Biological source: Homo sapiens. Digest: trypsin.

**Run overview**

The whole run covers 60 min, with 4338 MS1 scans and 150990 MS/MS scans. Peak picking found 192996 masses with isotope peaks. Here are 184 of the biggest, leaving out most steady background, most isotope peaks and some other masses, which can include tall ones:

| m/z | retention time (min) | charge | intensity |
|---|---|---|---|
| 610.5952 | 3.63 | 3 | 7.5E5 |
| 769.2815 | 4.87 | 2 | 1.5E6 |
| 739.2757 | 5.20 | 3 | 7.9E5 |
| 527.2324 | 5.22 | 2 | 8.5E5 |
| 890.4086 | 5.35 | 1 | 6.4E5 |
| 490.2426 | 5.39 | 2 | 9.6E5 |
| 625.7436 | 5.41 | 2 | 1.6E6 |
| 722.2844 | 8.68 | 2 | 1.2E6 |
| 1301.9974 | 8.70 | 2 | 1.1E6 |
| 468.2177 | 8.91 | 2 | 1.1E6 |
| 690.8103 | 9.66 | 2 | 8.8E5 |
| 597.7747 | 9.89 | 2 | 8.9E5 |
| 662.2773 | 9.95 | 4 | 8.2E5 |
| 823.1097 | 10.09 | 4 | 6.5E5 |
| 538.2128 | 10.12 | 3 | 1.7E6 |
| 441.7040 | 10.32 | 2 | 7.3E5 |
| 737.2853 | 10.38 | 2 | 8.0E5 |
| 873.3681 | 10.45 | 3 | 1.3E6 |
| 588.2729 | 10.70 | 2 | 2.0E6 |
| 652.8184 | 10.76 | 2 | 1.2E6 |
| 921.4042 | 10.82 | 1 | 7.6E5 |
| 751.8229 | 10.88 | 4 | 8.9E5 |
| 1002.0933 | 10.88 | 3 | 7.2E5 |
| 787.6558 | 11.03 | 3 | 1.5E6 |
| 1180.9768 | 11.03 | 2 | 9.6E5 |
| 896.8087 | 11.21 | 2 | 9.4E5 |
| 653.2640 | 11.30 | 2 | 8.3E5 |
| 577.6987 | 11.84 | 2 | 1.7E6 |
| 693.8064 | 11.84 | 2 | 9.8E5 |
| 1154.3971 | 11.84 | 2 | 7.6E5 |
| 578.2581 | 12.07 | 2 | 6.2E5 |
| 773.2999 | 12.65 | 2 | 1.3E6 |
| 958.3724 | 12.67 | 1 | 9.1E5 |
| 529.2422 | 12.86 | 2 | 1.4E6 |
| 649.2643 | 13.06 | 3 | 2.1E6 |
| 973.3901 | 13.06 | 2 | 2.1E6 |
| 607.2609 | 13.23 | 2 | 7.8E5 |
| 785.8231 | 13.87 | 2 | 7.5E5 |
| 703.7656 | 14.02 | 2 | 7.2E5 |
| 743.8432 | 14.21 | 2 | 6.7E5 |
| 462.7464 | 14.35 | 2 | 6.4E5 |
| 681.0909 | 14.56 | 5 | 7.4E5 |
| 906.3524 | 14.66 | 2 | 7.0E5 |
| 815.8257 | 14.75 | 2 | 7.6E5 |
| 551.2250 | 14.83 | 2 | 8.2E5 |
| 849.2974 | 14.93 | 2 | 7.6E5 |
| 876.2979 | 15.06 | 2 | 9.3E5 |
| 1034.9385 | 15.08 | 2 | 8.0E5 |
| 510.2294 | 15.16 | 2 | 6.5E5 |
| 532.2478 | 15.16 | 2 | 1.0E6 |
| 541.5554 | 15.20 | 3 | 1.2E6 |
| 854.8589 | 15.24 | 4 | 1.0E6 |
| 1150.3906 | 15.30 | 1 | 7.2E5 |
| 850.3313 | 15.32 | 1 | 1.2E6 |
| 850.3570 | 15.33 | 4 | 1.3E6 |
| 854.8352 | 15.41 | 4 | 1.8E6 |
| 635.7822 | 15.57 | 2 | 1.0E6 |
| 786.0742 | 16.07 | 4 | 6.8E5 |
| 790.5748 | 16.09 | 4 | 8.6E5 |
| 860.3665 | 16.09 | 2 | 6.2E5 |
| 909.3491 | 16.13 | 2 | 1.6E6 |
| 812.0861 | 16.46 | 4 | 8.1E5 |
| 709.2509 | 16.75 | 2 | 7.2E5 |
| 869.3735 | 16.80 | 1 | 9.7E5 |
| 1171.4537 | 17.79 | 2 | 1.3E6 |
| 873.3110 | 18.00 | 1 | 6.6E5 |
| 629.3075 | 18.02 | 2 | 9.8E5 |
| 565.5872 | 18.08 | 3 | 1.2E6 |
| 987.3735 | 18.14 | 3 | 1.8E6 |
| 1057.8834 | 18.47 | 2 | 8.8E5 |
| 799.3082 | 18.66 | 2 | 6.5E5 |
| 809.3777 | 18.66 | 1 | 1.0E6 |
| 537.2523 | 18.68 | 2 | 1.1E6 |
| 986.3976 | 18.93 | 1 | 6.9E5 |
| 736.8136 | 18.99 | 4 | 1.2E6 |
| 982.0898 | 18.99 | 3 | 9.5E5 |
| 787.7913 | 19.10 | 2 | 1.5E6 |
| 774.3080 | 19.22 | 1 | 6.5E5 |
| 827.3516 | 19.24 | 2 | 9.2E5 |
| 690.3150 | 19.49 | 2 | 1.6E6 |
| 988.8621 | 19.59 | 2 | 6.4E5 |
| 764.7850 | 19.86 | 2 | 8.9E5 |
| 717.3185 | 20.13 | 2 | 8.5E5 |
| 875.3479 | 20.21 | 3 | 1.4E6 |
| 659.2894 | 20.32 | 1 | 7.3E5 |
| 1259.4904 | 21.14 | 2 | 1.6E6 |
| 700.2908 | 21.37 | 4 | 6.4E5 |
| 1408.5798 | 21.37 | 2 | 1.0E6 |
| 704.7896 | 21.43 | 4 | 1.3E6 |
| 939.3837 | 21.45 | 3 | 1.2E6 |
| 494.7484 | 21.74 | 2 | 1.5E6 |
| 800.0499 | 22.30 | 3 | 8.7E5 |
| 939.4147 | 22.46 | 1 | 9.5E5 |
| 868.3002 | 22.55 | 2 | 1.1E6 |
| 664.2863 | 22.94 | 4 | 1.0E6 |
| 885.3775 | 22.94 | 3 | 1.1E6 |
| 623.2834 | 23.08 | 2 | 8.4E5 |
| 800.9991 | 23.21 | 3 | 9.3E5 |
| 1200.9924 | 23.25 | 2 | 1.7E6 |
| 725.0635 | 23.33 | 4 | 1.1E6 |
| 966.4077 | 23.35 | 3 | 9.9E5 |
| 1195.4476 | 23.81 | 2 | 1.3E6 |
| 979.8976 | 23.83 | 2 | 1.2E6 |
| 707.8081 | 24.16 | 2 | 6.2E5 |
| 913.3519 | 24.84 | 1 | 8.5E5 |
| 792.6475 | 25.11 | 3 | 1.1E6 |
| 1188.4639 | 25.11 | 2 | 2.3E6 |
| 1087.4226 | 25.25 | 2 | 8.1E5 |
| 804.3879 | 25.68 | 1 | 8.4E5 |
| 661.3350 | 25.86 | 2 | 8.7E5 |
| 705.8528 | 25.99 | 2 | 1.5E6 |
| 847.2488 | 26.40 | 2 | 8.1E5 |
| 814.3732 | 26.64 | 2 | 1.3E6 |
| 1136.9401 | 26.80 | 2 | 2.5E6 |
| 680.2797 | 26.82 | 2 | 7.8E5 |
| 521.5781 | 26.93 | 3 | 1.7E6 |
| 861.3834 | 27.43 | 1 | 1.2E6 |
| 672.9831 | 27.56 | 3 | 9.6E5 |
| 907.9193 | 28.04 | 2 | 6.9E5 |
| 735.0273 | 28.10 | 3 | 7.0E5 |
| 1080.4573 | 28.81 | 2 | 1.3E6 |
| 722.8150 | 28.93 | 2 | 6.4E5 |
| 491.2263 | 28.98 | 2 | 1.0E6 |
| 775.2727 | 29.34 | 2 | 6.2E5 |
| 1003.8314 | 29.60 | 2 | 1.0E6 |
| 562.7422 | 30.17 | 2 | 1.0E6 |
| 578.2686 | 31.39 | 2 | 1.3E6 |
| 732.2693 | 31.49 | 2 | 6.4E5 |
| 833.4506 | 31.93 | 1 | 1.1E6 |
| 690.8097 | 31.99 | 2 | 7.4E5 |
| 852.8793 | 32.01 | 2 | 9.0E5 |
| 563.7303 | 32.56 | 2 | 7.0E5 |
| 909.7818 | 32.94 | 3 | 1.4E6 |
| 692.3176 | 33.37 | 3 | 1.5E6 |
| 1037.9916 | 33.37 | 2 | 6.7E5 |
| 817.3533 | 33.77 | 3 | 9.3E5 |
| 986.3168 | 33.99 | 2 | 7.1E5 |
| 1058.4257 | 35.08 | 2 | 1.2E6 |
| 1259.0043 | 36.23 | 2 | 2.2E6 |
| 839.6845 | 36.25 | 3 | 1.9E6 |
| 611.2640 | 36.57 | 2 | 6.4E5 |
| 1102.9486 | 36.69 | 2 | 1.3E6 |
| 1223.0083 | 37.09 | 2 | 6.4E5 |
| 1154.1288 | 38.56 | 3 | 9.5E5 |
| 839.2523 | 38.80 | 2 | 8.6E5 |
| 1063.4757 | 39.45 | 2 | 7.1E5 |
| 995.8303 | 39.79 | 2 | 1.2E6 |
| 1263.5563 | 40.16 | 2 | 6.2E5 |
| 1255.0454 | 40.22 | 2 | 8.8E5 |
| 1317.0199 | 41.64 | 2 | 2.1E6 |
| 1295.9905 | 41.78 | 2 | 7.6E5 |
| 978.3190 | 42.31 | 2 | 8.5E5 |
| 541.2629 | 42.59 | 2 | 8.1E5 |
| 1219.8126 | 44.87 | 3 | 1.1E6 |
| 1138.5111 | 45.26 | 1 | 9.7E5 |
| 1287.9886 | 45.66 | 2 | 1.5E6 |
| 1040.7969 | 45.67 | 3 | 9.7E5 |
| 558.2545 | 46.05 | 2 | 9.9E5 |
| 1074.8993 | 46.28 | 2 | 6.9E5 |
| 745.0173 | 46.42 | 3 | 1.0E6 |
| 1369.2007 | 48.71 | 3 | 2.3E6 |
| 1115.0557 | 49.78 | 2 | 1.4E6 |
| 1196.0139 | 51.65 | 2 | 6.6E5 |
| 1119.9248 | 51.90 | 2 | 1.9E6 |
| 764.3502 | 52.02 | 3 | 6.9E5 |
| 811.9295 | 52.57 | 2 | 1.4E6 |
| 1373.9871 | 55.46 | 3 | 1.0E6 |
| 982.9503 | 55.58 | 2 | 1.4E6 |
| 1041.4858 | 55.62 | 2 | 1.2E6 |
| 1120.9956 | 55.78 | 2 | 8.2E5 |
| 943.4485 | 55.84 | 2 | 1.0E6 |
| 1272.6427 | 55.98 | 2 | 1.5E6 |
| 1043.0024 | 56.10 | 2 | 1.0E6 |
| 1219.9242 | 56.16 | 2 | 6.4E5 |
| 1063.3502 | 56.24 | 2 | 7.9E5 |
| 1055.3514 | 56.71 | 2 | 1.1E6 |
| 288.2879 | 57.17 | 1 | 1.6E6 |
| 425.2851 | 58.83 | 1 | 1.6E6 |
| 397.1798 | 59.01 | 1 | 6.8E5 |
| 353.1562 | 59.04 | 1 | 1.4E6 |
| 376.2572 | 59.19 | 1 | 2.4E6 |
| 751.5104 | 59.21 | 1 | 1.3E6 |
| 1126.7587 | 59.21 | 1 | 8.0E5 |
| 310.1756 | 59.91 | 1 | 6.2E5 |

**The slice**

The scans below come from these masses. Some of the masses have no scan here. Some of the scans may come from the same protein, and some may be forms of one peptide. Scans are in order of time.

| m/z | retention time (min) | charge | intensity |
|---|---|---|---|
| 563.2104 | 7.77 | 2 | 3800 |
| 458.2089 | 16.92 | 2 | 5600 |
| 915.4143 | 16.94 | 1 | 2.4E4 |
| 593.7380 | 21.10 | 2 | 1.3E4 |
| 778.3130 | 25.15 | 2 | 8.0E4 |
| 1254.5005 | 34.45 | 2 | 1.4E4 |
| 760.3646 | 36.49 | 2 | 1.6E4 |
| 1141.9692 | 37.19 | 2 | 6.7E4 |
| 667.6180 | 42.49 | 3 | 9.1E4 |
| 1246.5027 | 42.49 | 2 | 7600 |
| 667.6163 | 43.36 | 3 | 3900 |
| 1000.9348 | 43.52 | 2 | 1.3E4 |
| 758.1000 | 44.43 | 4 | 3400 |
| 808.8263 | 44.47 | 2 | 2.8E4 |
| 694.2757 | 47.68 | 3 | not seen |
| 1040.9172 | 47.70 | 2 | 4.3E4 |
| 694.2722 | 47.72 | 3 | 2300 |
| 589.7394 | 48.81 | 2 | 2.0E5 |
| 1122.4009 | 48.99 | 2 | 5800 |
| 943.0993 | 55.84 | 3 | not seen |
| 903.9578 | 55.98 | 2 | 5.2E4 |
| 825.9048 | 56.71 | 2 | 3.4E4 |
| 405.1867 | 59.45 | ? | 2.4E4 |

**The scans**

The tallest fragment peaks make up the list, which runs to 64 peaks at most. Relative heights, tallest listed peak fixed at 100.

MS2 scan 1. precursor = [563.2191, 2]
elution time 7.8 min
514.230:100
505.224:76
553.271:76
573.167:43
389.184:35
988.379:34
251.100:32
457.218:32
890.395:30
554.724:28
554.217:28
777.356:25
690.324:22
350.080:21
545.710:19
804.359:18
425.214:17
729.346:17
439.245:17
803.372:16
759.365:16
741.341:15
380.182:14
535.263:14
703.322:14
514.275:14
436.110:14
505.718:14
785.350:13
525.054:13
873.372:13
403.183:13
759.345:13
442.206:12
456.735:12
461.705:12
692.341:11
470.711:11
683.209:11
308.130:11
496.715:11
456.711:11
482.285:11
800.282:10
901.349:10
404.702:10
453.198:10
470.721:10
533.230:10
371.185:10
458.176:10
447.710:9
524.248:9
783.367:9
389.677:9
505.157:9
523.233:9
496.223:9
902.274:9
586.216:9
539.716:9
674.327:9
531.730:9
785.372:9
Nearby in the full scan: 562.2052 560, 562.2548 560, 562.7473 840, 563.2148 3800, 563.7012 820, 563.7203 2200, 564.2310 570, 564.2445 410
Proposed peptide: HSTVQHSYS(+79.97)
Assignment confidence: 0.98
Explained peaks: y3 +SYS(+79.97) (436.110); y4 +H (573.167); y6 +VQ (800.282); y7 +T (901.349); y8 +S (988.379); b4 (425.214); b5 +Q (553.271); b6 +H (690.324); b7 +S (777.356); b7^2+ (389.184); b8^2+ +Y (470.721); y2-H3PO4 (251.100); y5-H2O (683.209); y7-H3PO4 (803.372); y8-H3PO4 (890.395); b3-H2O (308.130); b5-H2O (535.263); b7-H2O (759.345); b7-H2O^2+ (380.182); b8-H2O^2+ (461.705); p-H3PO4^2+ (514.230); p-H2O^2+ (554.217); p-H2O^2+ iso1 (554.724)

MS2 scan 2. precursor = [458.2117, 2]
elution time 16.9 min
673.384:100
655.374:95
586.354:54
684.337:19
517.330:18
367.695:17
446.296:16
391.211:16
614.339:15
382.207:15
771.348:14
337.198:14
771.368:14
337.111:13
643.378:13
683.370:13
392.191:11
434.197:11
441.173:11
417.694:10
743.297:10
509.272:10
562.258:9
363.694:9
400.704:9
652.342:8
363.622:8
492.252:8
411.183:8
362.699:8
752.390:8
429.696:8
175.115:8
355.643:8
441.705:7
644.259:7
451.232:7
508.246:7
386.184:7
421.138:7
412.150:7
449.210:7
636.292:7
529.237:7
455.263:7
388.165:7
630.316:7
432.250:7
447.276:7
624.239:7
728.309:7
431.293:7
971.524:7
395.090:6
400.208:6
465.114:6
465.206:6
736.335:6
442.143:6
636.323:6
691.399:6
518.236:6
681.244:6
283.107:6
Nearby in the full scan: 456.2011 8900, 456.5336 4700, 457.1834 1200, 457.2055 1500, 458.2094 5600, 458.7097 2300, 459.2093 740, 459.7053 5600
Proposed peptide: GSSS(+79.97)ASIVK
Assignment confidence: 0.95
Explained peaks: y4 (446.296); y5 +A (517.330); y6 +S(+79.97) (684.337); y7 +S (771.368); y7^2+ (386.184); y8^2+ +S (429.696); y6-H3PO4 (586.354); y7-H3PO4 (673.384); y7-H3PO4^2+ (337.198); p-H2O^2+ (449.210)

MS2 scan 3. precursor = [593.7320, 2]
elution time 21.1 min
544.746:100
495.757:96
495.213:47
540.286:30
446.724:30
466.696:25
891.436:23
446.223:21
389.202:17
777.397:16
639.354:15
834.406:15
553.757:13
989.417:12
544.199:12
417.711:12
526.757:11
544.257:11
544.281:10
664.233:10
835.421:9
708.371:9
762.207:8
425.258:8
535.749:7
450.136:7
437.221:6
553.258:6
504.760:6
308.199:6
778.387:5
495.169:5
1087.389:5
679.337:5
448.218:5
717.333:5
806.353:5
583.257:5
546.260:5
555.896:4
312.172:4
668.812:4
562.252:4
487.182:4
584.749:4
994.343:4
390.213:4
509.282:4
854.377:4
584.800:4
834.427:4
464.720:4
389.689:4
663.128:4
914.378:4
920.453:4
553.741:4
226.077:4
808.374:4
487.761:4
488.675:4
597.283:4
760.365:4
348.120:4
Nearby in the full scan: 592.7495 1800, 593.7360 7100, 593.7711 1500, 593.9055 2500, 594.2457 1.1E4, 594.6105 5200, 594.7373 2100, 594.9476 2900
Proposed peptide: VGGS(+79.97)S(+79.97)VDLHR
Assignment confidence: 0.99
Explained peaks: y2 +HR (312.172); y3 +L (425.258); y4 +D (540.286); y5 +V (639.354); y6 +S(+79.97) (806.353); y7^2+ +S(+79.97) (487.182); y9 +GG (1087.389); y9^2+ (544.199); b7 (762.207); y6-H3PO4 (708.371); y8-H3PO4^2+ (466.696); y9-H3PO4 (989.417); y9-H3PO4^2+ (495.213); b5-H3PO4 (450.136); b7-H3PO4 (664.233); b9-H3PO4 (914.378); b9-H2O (994.343); p-H3PO4^2+ (544.746)

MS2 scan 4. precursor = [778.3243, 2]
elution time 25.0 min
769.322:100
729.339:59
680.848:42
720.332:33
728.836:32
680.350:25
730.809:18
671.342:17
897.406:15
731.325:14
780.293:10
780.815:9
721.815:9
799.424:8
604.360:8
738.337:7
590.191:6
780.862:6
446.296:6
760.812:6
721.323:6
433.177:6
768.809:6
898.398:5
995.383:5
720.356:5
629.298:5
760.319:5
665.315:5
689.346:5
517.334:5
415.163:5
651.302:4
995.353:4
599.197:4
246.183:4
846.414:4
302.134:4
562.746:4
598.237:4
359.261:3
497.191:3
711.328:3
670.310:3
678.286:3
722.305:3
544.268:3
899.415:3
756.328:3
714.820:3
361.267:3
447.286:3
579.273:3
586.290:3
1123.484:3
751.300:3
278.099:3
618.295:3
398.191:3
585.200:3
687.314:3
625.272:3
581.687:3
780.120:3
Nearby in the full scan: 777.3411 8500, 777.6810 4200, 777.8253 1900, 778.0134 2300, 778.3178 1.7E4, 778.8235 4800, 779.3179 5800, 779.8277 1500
Proposed peptide: EATMKGS(+79.97)S(+79.97)SASIVK
Assignment confidence: 0.85
Lower-ranked matches: EATMKGS(+79.97)SS(+79.97)ASIVK, probability 0.10; EATMKGSS(+79.97)S(+79.97)ASIVK, probability 0.05
These differ only in where the modification sits.
Explained peaks for the leading candidate: y2 +VK (246.183); y3 +I (359.261); y4 +S (446.296); y5 +A (517.334); y6 +S (604.360); y9 +GS(+79.97)S(+79.97) (995.383); y10 +K (1123.484); y12^2+ +TM (678.286); b3 +EAT (302.134); b4 +M (433.177); b6 +KG (618.295); b11^2+ (599.197); y9-H3PO4 (897.406); y12-H3PO4^2+ (629.298); b4-H2O (415.163); b7-H3PO4 (687.314); b11-H2O^2+ (590.191); p-H3PO4^2+ (729.339); p-H2O^2+ (769.322)

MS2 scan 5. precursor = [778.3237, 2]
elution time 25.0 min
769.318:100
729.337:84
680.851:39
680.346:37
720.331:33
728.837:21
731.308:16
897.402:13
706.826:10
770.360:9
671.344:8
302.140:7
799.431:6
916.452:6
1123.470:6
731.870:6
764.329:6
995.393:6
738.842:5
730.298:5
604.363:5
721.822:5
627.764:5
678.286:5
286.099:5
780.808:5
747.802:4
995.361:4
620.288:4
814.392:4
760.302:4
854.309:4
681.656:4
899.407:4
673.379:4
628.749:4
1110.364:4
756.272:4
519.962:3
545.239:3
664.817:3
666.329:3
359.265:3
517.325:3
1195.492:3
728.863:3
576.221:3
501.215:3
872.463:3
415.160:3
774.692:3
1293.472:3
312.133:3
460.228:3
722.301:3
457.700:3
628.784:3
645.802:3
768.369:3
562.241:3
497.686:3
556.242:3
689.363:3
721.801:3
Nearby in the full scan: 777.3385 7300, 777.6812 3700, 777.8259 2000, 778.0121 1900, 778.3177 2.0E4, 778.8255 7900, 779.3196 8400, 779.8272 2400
The same precursor as scan 4 and at about the same time. Recurring here: scan 4's b3, y3, y5, y6, y9, y10 and y12^2+.
Proposed peptide: EATMKGS(+79.97)S(+79.97)SASIVK
Assignment confidence: 0.95
Explained peaks: y3 +IVK (359.265); y5 +AS (517.325); y6 +S (604.363); y9 +GS(+79.97)S(+79.97) (995.393); y10 +K (1123.470); y10^2+ (562.241); y11^2+ +M (627.764); y12^2+ +T (678.286); b3 +EAT (302.140); b10 (1110.364); y7-H3PO4 (673.379); y9-H3PO4 (897.402); y13-H3PO4^2+ (664.817); b4-H2O (415.160); b8-H3PO4 (854.309); b12-NH3 (1293.472); p-H3PO4^2+ (729.337); p-H2O^2+ (769.318)

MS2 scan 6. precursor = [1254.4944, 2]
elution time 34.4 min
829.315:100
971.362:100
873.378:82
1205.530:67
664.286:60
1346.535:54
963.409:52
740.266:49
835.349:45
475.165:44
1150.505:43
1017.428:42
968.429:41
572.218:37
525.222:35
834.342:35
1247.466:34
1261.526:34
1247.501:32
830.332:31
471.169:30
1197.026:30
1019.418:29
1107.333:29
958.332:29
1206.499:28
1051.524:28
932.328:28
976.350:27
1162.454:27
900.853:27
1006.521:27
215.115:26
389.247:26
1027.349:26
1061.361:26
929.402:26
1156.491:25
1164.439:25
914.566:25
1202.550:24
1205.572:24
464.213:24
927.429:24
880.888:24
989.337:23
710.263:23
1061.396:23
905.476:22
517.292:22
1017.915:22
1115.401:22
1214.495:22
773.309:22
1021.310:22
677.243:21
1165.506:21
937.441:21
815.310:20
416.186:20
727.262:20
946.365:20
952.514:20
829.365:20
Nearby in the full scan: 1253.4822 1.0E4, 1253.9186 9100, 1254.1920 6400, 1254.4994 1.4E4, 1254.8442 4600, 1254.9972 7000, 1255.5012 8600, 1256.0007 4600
Proposed peptide: TEEDPEGAM(+15.99)SVVSVETS(+79.97)DDGTTR
Assignment confidence: 0.60
Lower-ranked matches: TEEDPEGAM(+15.99)SVVSVETSDDGT(+79.97)TR, probability 0.15; TEEDPEGAM(+15.99)SVVSVETSDDGTT(+79.97)R, probability 0.10; TEEDPEGAM(+15.99)SVVSVET(+79.97)SDDGTTR, probability 0.05
These differ only in where the modification sits.
Explained peaks for the leading candidate: y6 (664.286); y8 +TS(+79.97) (932.328); y9 +E (1061.361); y11 +SV (1247.466); y12 +V (1346.535); y19^2+ (1017.428); b4 (475.165); b5 +P (572.218); b8 +EGA (829.315); b9 +M(+15.99) (976.350); b11 +SV (1162.454); b12 +V (1261.526); y8-H3PO4 (834.342); y9-H3PO4 (963.409); y19-H3PO4^2+ (968.429); b7-H2O (740.266); b9-H2O (958.332); p-H3PO4^2+ (1205.530); EEDP internal (471.169)

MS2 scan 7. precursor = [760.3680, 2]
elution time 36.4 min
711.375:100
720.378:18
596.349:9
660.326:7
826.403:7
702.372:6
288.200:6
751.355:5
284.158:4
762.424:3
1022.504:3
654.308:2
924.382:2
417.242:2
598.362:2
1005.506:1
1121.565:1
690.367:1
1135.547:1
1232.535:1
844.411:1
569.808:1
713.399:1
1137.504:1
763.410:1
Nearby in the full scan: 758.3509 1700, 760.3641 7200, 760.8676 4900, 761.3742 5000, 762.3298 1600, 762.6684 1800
Proposed peptide: (+42.01)-AVAVGRPS(+79.97)NEELR
Assignment confidence: 0.99
Explained peaks: y2 +LR (288.200); y3 +E (417.242); y5 +NE (660.326); y7 +PS(+79.97) (924.382); y9 +GR (1137.504); y11^2+ +AV (654.308); b3 +(+42.01)-AVA (284.158); b6 +VGR (596.349); b11 (1232.535); y7-H3PO4 (826.403); y10-H3PO4^2+ (569.808); b8-H3PO4 (762.424); b10-H3PO4 (1005.506); p-H3PO4^2+ (711.375); p-H2O^2+ (751.355)

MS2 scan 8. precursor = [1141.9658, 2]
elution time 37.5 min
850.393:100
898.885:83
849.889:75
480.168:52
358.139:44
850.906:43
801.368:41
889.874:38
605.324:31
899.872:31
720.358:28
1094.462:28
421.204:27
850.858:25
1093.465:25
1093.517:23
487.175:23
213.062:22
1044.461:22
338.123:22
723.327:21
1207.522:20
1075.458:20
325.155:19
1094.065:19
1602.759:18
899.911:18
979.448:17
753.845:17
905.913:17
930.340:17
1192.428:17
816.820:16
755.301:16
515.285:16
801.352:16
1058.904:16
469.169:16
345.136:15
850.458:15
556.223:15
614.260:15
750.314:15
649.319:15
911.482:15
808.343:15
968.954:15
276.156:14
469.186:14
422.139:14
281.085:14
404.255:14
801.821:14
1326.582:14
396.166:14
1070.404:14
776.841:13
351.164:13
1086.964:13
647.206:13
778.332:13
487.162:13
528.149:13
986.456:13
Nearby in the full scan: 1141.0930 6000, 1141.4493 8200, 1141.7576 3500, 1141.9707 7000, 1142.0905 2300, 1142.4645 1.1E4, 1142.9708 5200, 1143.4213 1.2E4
Proposed peptide: NDQEPPPEALDFS(+79.97)DDEKEK
Assignment confidence: 0.99
Explained peaks: y2 +EK (276.156); y3 +K (404.255); y7 (930.340); y9 +DF (1192.428); y13^2+ (801.821); y15^2+ +PP (898.885); b3 +NDQ (358.139); b4 +E (487.175); b7 +PPP (778.332); y4-H2O (515.285); y8-H3PO4 (979.448); y9-H3PO4 (1094.462); y10-H3PO4 (1207.522); y14-H3PO4^2+ (801.368); y15-H3PO4^2+ (849.889); y15-H2O^2+ (889.874); b4-H2O (469.169); EPPP internal (421.204); PPPEAL internal (605.324); y15-H3PO4^2+ iso1 (850.393)

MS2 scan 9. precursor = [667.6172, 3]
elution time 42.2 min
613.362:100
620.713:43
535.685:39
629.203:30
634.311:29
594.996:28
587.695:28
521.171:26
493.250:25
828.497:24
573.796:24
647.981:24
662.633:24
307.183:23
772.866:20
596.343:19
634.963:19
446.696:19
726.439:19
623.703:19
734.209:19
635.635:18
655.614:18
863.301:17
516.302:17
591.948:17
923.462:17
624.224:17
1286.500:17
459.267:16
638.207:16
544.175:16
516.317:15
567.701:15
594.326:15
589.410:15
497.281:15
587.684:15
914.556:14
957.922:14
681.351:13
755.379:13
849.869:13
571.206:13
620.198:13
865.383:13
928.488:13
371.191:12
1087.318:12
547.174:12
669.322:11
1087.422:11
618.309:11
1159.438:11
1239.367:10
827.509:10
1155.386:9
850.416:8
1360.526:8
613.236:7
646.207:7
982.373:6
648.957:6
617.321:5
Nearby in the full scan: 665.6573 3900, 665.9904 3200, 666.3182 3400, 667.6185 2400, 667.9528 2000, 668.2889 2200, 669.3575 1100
Proposed peptide: SQSSHSY(+79.97)DDSTLPLIDR
Assignment confidence: 0.50
Lower-ranked matches: S(+79.97)QSSHSYDDSTLPLIDR, probability 0.10; SQSSHS(+79.97)YDDSTLPLIDR, probability 0.10; SQSS(+79.97)HSYDDSTLPLIDR, probability 0.10; another sequence or form, probability 0.20
These differ only in where the modification sits.
Explained peaks for the leading candidate: y4 (516.317); y5 +P (613.362); y5^2+ (307.183); y6 +L (726.439); y7 +T (827.509); y14^2+ (849.869); b9 (1087.318); b9^2+ (544.175); b10^2+ +S (587.684); b11^2+ +T (638.207); y5-NH3 (596.343); b11-H2O^2+ (629.203); p-H3PO4^3+ (634.963)

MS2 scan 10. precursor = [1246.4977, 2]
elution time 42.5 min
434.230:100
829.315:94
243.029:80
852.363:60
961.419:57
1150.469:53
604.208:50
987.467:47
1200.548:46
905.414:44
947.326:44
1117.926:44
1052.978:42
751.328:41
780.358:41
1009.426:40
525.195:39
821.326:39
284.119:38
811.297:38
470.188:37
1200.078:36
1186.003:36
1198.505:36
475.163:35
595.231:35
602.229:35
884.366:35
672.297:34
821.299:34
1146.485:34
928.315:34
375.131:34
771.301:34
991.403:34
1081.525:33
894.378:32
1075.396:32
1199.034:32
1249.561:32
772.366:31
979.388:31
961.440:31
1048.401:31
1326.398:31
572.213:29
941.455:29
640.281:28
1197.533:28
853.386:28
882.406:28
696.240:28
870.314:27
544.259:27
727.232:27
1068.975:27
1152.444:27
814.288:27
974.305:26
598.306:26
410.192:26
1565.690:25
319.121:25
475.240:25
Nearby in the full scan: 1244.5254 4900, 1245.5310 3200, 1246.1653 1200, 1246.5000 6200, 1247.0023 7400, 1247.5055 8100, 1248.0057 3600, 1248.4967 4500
Proposed peptide: TEEDPEGAMSVVS(+79.97)VETSDDGTTR
Assignment confidence: 0.45
Lower-ranked matches: TEEDPEGAMS(+79.97)VVSVETSDDGTTR, probability 0.35; another sequence or form, probability 0.20
These differ only in where the modification sits.
Explained peaks for the leading candidate: y4 (434.230); y7 +SDD (751.328); y8 +T (852.363); y19^2+ (1009.426); b4 (475.163); b5 +P (572.213); b8 +EGA (829.315); y15-H3PO4 (1565.690); b8-H2O (811.297); p-H3PO4^2+ (1197.533); PEG internal (284.119)

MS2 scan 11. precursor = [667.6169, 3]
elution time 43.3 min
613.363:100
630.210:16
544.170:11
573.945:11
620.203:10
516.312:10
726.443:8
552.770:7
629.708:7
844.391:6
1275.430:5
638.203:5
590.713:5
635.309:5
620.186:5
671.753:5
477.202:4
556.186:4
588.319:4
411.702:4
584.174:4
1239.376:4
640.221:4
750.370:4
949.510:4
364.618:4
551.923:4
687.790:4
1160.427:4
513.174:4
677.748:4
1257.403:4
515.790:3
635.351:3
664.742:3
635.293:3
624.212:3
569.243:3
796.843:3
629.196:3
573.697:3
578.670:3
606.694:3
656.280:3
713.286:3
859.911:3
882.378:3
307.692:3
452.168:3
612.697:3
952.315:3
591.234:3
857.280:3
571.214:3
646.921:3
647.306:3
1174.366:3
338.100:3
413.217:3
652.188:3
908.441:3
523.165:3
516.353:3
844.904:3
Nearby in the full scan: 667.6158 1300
Proposed peptide: SQS(+79.97)SHSYDDSTLPLIDR
Assignment confidence: 0.30
Lower-ranked matches: SQSS(+79.97)HSYDDSTLPLIDR, probability 0.25; SQSSHS(+79.97)YDDSTLPLIDR, probability 0.25; SQSSHSY(+79.97)DDSTLPLIDR, probability 0.15
These differ only in where the modification sits.
Explained peaks for the leading candidate: y4 (516.312); y5 +P (613.363); y6 +L (726.443); b7 (857.280); b9^2+ +DD (544.170); b10 +S (1174.366); b11 +T (1275.430); b11^2+ (638.203); y15-H3PO4^2+ (844.391); y16-H3PO4^2+ (908.441); b11-H2O (1257.403); b11-H2O^2+ (629.196)

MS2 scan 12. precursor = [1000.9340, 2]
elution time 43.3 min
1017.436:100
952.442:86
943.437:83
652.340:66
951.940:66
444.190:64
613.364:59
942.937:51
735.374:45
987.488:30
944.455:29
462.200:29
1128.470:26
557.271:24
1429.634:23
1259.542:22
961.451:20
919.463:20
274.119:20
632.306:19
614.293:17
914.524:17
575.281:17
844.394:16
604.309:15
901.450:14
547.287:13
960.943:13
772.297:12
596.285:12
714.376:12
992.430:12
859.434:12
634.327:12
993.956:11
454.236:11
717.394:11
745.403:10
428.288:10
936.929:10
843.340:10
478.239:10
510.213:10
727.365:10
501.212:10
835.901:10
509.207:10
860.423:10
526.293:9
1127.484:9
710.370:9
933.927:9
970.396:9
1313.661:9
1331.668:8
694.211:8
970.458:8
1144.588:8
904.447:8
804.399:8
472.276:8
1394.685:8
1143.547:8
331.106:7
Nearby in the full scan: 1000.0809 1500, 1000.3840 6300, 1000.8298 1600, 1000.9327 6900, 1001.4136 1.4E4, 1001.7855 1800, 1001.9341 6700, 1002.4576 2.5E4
Proposed peptide: SQSS(+79.97)HSYDDSTLPLIDR
Assignment confidence: 0.45
Lower-ranked matches: SQS(+79.97)SHSYDDSTLPLIDR, probability 0.20; S(+79.97)QSSHSYDDSTLPLIDR, probability 0.15; SQSSHS(+79.97)YDDSTLPLIDR, probability 0.05
These differ only in where the modification sits.
Explained peaks for the leading candidate: y5 (613.364); y8 +STL (914.524); y10 +DD (1144.588); y12 +SY (1394.685); b6 (694.211); y15-H3PO4^2+ (844.394); b5-H3PO4 (509.207); p-H3PO4^2+ (951.940); p-NH3^2+ (992.430); p-H3PO4^2+ iso1 (952.442)

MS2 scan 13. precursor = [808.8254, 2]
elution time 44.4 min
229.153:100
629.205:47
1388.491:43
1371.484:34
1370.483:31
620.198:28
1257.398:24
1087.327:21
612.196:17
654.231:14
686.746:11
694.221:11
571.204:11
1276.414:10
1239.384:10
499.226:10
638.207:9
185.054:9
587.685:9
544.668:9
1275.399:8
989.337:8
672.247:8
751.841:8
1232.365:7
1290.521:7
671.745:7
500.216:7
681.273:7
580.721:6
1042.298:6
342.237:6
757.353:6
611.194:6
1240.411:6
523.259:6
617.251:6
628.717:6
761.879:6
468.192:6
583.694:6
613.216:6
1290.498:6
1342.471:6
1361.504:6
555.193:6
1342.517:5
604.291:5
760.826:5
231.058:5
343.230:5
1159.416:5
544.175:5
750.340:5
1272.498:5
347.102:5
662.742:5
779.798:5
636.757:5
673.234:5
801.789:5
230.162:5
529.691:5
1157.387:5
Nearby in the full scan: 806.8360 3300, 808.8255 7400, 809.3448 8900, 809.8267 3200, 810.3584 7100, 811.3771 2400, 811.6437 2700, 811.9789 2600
Proposed peptide: S(+79.97)QSSHSYDDSTLPL
Assignment confidence: 0.25
Lower-ranked matches: SQSS(+79.97)HSYDDSTLPL, probability 0.10; SQSSHSY(+79.97)DDSTLPL, probability 0.10; SQSSHS(+79.97)YDDSTLPL, probability 0.05; another sequence or form, probability 0.50
These differ only in where the modification sits.
Explained peaks for the leading candidate: y2 +PL (229.153); y3 +L (342.237); b6 (694.221); b9 +YDD (1087.327); b9^2+ (544.175); b10^2+ +S (587.685); b11 +T (1275.399); b11^2+ (638.207); b12 +L (1388.491); b11-H2O (1257.398); b11-H2O^2+ (629.205); b12-H3PO4 (1290.521); b12-H2O (1370.483); DD internal (231.058); b12-H2O iso1 (1371.484)

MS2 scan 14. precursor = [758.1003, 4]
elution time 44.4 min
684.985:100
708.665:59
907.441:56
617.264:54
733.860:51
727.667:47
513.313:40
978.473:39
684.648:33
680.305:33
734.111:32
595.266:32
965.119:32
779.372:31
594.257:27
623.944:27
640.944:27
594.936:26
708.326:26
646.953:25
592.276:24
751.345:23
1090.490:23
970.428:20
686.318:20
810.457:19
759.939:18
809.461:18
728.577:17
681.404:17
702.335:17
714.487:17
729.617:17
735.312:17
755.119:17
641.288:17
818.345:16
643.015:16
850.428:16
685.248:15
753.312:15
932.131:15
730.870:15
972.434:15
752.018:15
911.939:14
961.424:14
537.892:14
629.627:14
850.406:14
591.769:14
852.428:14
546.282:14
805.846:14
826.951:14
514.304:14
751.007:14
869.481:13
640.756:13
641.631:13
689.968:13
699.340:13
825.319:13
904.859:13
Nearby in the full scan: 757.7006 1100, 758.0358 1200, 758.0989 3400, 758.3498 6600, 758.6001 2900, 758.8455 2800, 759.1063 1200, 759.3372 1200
Proposed peptide: NS(+79.97)VLRSLGAASNPFPYKAAVC(+57.02)FAES(+79.97)GR
Assignment confidence: 0.30
Lower-ranked matches: NS(+79.97)VLRSLGAAS(+79.97)NPFPYKAAVC(+57.02)FAESGR, probability 0.10; NSVLRS(+79.97)LGAASNPFPYKAAVC(+57.02)FAES(+79.97)GR, probability 0.10; another sequence or form, probability 0.50
These differ only in where the modification sits.
Explained peaks for the leading candidate: y18^3+ (684.648); y19^3+ +A (708.326); y20^2+ +G (1090.490); y26^3+ (972.434); b7 (850.428); b8 +G (907.441); b9 +A (978.473); b8-H3PO4 (809.461); y19^3+ iso1 (708.665); b8-H3PO4 iso1 (810.457)

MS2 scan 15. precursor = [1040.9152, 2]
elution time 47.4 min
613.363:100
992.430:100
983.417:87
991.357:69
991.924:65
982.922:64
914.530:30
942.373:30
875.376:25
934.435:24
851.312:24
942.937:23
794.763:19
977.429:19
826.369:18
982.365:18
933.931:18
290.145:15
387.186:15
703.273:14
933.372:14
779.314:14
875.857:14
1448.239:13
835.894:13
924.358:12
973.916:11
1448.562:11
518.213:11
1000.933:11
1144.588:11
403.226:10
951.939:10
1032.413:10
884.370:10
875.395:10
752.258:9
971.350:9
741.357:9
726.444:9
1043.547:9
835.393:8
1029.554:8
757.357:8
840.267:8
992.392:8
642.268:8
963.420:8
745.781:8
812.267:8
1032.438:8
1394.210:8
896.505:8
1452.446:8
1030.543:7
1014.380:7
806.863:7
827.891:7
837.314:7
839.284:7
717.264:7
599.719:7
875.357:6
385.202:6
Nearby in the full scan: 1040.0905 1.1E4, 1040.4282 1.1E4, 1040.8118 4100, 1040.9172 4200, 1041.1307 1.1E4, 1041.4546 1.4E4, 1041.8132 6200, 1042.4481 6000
Proposed peptide: SQSS(+79.97)HS(+79.97)YDDSTLPLIDR
Assignment confidence: 0.45
Lower-ranked matches: SQS(+79.97)SHS(+79.97)YDDSTLPLIDR, probability 0.20; SQSSHS(+79.97)Y(+79.97)DDSTLPLIDR, probability 0.10; S(+79.97)QSSHS(+79.97)YDDSTLPLIDR, probability 0.05; another sequence or form, probability 0.20
These differ only in where the modification sits.
Explained peaks for the leading candidate: y2 +DR (290.145); y3 +I (403.226); y5 +PL (613.363); y6 +L (726.444); y8 +ST (914.530); y9 +D (1029.554); y10 +D (1144.588); y15^2+ (933.372); y8-H2O (896.505); y13-H3PO4^2+ (757.357); y15-H3PO4^2+ (884.370); y15-H2O^2+ (924.358); b7-H3PO4 (839.284); p-H3PO4^2+ (991.924); p-NH3^2+ (1032.413); p-H3PO4^2+ iso1 (992.430)

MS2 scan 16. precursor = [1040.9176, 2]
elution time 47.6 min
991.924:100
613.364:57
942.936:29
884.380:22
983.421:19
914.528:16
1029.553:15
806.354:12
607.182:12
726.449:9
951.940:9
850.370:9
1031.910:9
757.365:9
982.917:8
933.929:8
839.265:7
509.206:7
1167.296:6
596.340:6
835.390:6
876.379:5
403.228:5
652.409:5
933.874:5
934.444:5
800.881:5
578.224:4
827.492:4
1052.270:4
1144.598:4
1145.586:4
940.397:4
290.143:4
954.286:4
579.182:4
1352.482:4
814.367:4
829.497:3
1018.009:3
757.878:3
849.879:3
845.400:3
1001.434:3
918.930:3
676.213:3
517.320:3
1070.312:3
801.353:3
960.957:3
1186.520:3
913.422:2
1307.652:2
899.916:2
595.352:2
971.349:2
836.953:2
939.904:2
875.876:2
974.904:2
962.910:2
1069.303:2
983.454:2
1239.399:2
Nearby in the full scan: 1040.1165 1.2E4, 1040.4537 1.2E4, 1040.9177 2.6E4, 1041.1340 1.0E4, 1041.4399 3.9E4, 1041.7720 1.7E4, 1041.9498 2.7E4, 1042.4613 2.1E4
Proposed peptide: SQS(+79.97)SHS(+79.97)YDDSTLPLIDR
Assignment confidence: 0.80
Lower-ranked matches: SQSS(+79.97)HS(+79.97)YDDSTLPLIDR, probability 0.10; S(+79.97)QSSHS(+79.97)YDDSTLPLIDR, probability 0.05
These differ only in where the modification sits.
Explained peaks for the leading candidate: y2 +DR (290.143); y3 +I (403.228); y5 +PL (613.364); y6 +L (726.449); y7 +T (827.492); y8 +S (914.528); y9 +D (1029.553); y11 +YD (1307.652); y13^2+ +HS(+79.97) (806.354); b5 (607.182); b8 +S(+79.97)YD (1052.270); b9 +D (1167.296); y5-H2O (595.352); y5-NH3 (596.340); y13-H3PO4^2+ (757.365); y14-H3PO4^2+ (800.881); y15-H3PO4^2+ (884.380); b5-H3PO4 (509.206); b7-H3PO4 (839.265); b8-H3PO4 (954.286); p-H3PO4^2+ (991.924); p-H2O^2+ (1031.910)

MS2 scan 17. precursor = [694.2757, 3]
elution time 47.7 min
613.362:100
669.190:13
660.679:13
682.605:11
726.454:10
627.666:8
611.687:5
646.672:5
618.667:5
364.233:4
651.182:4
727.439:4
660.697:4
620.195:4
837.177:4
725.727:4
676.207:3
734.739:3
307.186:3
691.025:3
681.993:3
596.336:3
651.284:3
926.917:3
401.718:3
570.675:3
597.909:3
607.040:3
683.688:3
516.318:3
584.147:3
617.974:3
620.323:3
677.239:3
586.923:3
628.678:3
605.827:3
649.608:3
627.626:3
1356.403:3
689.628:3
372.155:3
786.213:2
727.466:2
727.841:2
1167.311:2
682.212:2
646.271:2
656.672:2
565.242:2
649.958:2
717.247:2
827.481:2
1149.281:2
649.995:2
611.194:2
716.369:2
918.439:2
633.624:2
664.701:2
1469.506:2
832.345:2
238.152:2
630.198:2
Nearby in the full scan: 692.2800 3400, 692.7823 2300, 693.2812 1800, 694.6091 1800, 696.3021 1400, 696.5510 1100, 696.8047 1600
Proposed peptide: S(+79.97)QSSHS(+79.97)YDDSTLPLIDR
Assignment confidence: 0.20
Lower-ranked matches: SQS(+79.97)SHS(+79.97)YDDSTLPLIDR, probability 0.15; SQSS(+79.97)HS(+79.97)YDDSTLPLIDR, probability 0.10; S(+79.97)QSS(+79.97)HSYDDSTLPLIDR, probability 0.05; another sequence or form, probability 0.50
These differ only in where the modification sits.
Explained peaks for the leading candidate: y4 (516.318); y5 +P (613.362); y5^2+ (307.186); y6 +L (726.454); b9 (1167.311); b9^2+ (584.147); b10^2+ +S (627.666); b12^2+ +TL (734.739); y5-NH3 (596.336); b4-H3PO4 (372.155); b6-H3PO4 (676.207); b9-H2O (1149.281); b10-H2O^2+ (618.667); b11-H2O^2+ (669.190); b12-H2O^2+ (725.727)

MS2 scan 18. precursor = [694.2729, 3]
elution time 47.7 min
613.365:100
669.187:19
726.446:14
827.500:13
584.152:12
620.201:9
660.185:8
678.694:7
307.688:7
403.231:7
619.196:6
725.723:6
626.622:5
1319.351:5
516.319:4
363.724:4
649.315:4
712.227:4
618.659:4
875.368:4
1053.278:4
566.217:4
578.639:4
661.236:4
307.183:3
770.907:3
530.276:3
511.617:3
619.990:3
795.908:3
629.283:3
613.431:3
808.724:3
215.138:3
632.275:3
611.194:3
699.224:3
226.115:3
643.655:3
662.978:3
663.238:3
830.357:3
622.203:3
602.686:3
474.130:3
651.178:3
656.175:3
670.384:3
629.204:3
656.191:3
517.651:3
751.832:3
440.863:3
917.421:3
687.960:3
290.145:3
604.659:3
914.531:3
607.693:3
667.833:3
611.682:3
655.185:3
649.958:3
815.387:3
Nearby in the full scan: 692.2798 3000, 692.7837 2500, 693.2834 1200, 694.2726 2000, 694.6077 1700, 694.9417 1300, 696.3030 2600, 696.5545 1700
Proposed peptide: S(+79.97)QSSHS(+79.97)YDDSTLPLIDR
Assignment confidence: 0.20
Lower-ranked matches: S(+79.97)QSS(+79.97)HSYDDSTLPLIDR, probability 0.15; S(+79.97)QS(+79.97)SHSYDDSTLPLIDR, probability 0.10; S(+79.97)QSSHSY(+79.97)DDSTLPLIDR, probability 0.10; another sequence or form, probability 0.45
These differ only in where the modification sits.
Explained peaks for the leading candidate: y2 +DR (290.145); y3 +I (403.231); y4 +L (516.319); y5 +P (613.365); y5^2+ (307.183); y6 +L (726.446); y6^2+ (363.724); y7 +T (827.500); y8 +S (914.531); b9^2+ (584.152); b10-H2O^2+ (618.659); b11-H3PO4^2+ (629.204); b11-H2O^2+ (669.187); b12-H2O^2+ (725.723); TL internal (215.138)

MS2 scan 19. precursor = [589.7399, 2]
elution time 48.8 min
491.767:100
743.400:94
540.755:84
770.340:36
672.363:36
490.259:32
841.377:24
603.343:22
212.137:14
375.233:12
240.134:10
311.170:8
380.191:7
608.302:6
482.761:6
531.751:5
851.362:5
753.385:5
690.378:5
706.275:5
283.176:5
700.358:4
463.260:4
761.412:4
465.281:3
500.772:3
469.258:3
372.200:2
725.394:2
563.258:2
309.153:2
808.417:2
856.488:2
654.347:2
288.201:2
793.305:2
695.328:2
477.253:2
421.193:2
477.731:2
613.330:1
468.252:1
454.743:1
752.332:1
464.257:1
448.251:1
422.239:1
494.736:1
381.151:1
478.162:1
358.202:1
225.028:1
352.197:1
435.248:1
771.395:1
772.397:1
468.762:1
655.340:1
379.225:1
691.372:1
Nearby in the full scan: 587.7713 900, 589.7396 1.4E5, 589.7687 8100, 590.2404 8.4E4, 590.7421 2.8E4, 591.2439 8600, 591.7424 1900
Proposed peptide: GS(+79.97)LAS(+79.97)LDSLR
Assignment confidence: 0.99
Explained peaks: y2 +LR (288.201); y3 +S (375.233); y4 +D (490.259); y5 +L (603.343); y6 +S(+79.97) (770.340); y7 +A (841.377); y7^2+ (421.193); y8^2+ +L (477.731); b2 +GS(+79.97) (225.028); y6-H3PO4 (672.363); y6-H2O (752.332); y7-H3PO4 (743.400); y7-H3PO4^2+ (372.200); y8-H3PO4 (856.488); b3-H3PO4 (240.134); b4-H3PO4 (311.170); b5-H3PO4 (478.162); b7-H3PO4 (706.275); b8-H3PO4 (793.305); p-H3PO4^2+ (540.755)

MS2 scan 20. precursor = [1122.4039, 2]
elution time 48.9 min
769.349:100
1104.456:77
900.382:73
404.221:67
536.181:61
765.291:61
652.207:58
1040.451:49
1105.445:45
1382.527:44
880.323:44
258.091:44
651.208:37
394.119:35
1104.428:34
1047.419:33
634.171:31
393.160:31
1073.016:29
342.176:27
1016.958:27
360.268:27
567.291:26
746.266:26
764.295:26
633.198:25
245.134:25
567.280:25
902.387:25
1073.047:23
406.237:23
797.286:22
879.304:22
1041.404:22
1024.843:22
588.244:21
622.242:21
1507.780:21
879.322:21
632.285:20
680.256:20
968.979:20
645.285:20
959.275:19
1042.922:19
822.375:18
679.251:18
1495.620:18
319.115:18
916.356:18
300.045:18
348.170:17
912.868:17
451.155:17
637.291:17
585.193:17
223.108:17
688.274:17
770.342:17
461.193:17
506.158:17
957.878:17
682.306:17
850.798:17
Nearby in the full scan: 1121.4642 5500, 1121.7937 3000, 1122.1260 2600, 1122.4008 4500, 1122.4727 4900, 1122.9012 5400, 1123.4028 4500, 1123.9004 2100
Proposed peptide: S(+79.97)MGYDDLDYGM(+15.99)MSDYGTAR
Assignment confidence: 0.98
Explained peaks: y4 (404.221); y5 +Y (567.291); y6 +D (682.306); y7 +S (769.349); y8 +M (900.382); y9 +M(+15.99) (1047.419); y10 +G (1104.456); y12 +DY (1382.527); y13 +L (1495.620); b3-H3PO4 (258.091); b5-H3PO4 (536.181); b6-H3PO4 (651.208); b7-H3PO4 (764.295); b8-H3PO4 (879.322); b8-H2O (959.275)

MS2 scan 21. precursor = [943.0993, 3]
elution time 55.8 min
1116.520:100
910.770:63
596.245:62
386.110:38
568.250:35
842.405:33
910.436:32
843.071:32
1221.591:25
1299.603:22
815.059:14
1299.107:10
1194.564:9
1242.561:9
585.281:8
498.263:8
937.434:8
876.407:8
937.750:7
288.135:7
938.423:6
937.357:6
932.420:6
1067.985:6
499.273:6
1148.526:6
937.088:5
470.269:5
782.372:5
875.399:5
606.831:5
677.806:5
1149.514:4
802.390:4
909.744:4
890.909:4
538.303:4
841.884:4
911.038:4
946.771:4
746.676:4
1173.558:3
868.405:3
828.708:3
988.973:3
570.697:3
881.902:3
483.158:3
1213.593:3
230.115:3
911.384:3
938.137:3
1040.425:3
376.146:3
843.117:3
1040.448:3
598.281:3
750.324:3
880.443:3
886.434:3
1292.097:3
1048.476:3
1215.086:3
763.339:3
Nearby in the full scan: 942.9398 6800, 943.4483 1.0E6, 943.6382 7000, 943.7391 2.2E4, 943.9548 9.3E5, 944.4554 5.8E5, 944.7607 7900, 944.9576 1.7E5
Proposed peptide: GFT(+79.97)PIPGTIEMLHPWNNEGAPPEDK
Assignment confidence: 0.90
Explained peaks: y5 (585.281); y8 +EGA (842.405); y14^2+ (802.390); y16^2+ +EM (932.420); y17^2+ +I (988.973); y19^2+ +GT (1067.985); y20^2+ +P (1116.520); y22^2+ +PI (1221.591); b3 +GFT(+79.97) (386.110); b4 +P (483.158); b5 +I (596.245); b7 +PG (750.324); y9-H2O (938.423); b3-H3PO4 (288.135); b5-H3PO4 (498.263); b24-H3PO4^2+ (1292.097); a5 (568.250); p-H3PO4^3+ (910.436); p-H2O^3+ (937.088); p-NH3^3+ (937.434); p-H3PO4^3+ iso1 (910.770)

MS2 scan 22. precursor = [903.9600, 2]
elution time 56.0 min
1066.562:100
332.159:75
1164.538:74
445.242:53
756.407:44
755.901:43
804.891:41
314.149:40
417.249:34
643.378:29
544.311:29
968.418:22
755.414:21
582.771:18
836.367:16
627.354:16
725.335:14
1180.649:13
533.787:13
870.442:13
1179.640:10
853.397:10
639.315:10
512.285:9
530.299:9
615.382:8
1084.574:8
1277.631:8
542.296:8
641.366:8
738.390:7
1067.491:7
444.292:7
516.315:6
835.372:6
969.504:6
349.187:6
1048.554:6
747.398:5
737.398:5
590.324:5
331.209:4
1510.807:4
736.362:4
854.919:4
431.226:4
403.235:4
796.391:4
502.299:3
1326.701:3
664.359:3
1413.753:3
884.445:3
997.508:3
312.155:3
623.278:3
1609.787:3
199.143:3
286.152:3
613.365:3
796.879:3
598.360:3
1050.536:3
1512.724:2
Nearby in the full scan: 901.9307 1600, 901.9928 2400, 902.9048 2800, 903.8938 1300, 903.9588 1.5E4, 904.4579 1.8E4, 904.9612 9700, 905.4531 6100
Proposed peptide: VVPSFLPVDQGGS(+79.97)LVGR
Assignment confidence: 0.99
Explained peaks: y3 +VGR (331.209); y4 +L (444.292); y7 +GGS(+79.97) (725.335); y8 +Q (853.397); y9 +D (968.418); y10 +V (1067.491); y11 +P (1164.538); y11^2+ (582.771); y12 +L (1277.631); y12^2+ (639.315); y15^2+ +PSF (804.891); b2 +VV (199.143); b5 +PSF (530.299); b6 +L (643.378); y7-H3PO4 (627.354); y8-H3PO4 (755.414); y8-H2O (835.372); y8-NH3 (836.367); y9-H3PO4 (870.442); y10-H3PO4 (969.504); y11-H3PO4 (1066.562); y11-H3PO4^2+ (533.787); y12-H3PO4 (1179.640); y12-H3PO4^2+ (590.324); y13-H3PO4 (1326.701); y14-H3PO4 (1413.753); y15-H3PO4 (1510.807); y15-H3PO4^2+ (755.901); y15-NH3^2+ (796.391); b5-H2O (512.285); a5 (502.299); a6 (615.382); PVD internal (312.155); PSF-H2O internal (314.149); PSF internal (332.159); VPSF internal (431.226); PSFL internal (445.242); PSFLP internal (542.296); PSFLPV internal (641.366); y15-H3PO4^2+ iso1 (756.407); y12-H3PO4 iso1 (1180.649)

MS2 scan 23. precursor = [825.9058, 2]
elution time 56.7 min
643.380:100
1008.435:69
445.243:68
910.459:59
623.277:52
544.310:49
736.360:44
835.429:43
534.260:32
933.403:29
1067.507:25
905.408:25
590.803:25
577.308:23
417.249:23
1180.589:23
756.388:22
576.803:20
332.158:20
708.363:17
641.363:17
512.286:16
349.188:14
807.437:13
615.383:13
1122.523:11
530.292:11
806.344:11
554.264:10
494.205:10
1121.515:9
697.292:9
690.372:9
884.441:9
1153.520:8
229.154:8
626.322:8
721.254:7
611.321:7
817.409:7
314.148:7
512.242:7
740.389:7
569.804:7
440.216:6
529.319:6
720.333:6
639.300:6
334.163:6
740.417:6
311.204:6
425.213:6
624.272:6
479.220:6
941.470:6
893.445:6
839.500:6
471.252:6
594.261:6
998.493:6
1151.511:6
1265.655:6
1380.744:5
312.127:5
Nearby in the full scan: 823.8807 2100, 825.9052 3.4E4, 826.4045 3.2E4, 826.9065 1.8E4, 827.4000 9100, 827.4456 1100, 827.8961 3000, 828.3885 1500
Relative to scan 22, this peptide measures about 156.11 Da lighter. The peaks in common include scan 22's b5 and b6. Moved by the same mass: scan 22's y8 to 697.292 (y7 here), y11 to 1008.435 (y10 here), y12 to 1121.515 (y11 here).
Proposed peptide: VVPSFLPVDQGGS(+79.97)LVG
Assignment confidence: 0.90
Explained peaks: y7 (697.292); y10 +PVD (1008.435); y11 +L (1121.515); b5 (530.292); b6 +L (643.380); b8 +PV (839.500); y5-H2O (494.205); y6-H3PO4 (471.252); y10-H3PO4 (910.459); b5-H2O (512.286); b13-H3PO4 (1265.655); a6 (615.383); PSF-H2O internal (314.148); PSF internal (332.158); PSFL internal (445.243); PSFLPV internal (641.363); y11 iso1 (1122.523)

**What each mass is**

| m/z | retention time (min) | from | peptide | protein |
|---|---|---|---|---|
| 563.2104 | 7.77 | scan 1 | HSTVQHSYS(+79.97) | DSG2 |
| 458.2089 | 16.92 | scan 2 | GSSS(+79.97)ASIVK | DSG2 |
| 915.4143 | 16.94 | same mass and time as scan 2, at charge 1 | GSSS(+79.97)ASIVK | DSG2 |
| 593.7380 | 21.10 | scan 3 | VGGS(+79.97)S(+79.97)VDLHR | CTNND1 |
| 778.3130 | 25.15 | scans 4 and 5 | EATMKGS(+79.97)S(+79.97)SASIVK | DSG2 |
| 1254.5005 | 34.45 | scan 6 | TEEDPEGAM(+15.99)SVVSVETS(+79.97)DDGTTR (site uncertain) | CTNND1 |
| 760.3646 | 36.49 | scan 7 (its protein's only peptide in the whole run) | (+42.01)-AVAVGRPS(+79.97)NEELR | SEPTIN11 (rests on one peptide) |
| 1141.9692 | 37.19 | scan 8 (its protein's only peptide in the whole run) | NDQEPPPEALDFS(+79.97)DDEKEK | NAF1 (rests on one peptide) |
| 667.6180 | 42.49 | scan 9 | SQSSHSY(+79.97)DDSTLPLIDR (uncertain) | CTNND1, if the peptide is right |
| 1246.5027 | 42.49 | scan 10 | TEEDPEGAMSVVS(+79.97)VETSDDGTTR (site uncertain) | CTNND1 |
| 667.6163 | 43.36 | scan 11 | SQS(+79.97)SHSYDDSTLPLIDR (site uncertain) | CTNND1 |
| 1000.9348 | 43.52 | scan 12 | SQSS(+79.97)HSYDDSTLPLIDR (site uncertain) | CTNND1 |
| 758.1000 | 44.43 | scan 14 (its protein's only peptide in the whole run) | NS(+79.97)VLRSLGAASNPFPYKAAVC(+57.02)FAES(+79.97)GR (only a guess) | ZNF518B, if the peptide is right (rests on one peptide) |
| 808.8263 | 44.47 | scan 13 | S(+79.97)QSSHSYDDSTLPL (only a guess) | CTNND1, if the peptide is right |
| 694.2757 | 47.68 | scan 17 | S(+79.97)QSSHS(+79.97)YDDSTLPLIDR (only a guess) | CTNND1, if the peptide is right |
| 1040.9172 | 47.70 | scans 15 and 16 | SQS(+79.97)SHS(+79.97)YDDSTLPLIDR (site uncertain) | CTNND1 |
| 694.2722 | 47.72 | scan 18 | S(+79.97)QSSHS(+79.97)YDDSTLPLIDR (only a guess) | CTNND1, if the peptide is right |
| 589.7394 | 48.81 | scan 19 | GS(+79.97)LAS(+79.97)LDSLR | CTNND1 |
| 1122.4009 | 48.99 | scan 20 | S(+79.97)MGYDDLDYGM(+15.99)MSDYGTAR | CTNND1 |
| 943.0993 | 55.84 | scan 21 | GFT(+79.97)PIPGTIEMLHPWNNEGAPPEDK | DSG2 |
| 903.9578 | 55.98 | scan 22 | VVPSFLPVDQGGS(+79.97)LVGR | DSG2 |
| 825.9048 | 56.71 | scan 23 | VVPSFLPVDQGGS(+79.97)LVG | DSG2 |
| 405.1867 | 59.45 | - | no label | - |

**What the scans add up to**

- Scans 1, 2, 4, 5, 21, 22 and 23: 6 peptides of Desmoglein-2 (DSG2, Q14126). These scans cover residues 643-684, 693-706 and 1110-1118 of its 1118 residues.
- Scans 3, 6, 10, 11, 12, 15, 16, 19 and 20: 5 peptides of Catenin delta-1 (CTNND1, O60716). These scans cover residues 113-135, 265-274, 288-306, 345-354 and 859-875 of its 968 residues. Scans 9, 13, 17 and 18 may belong here too.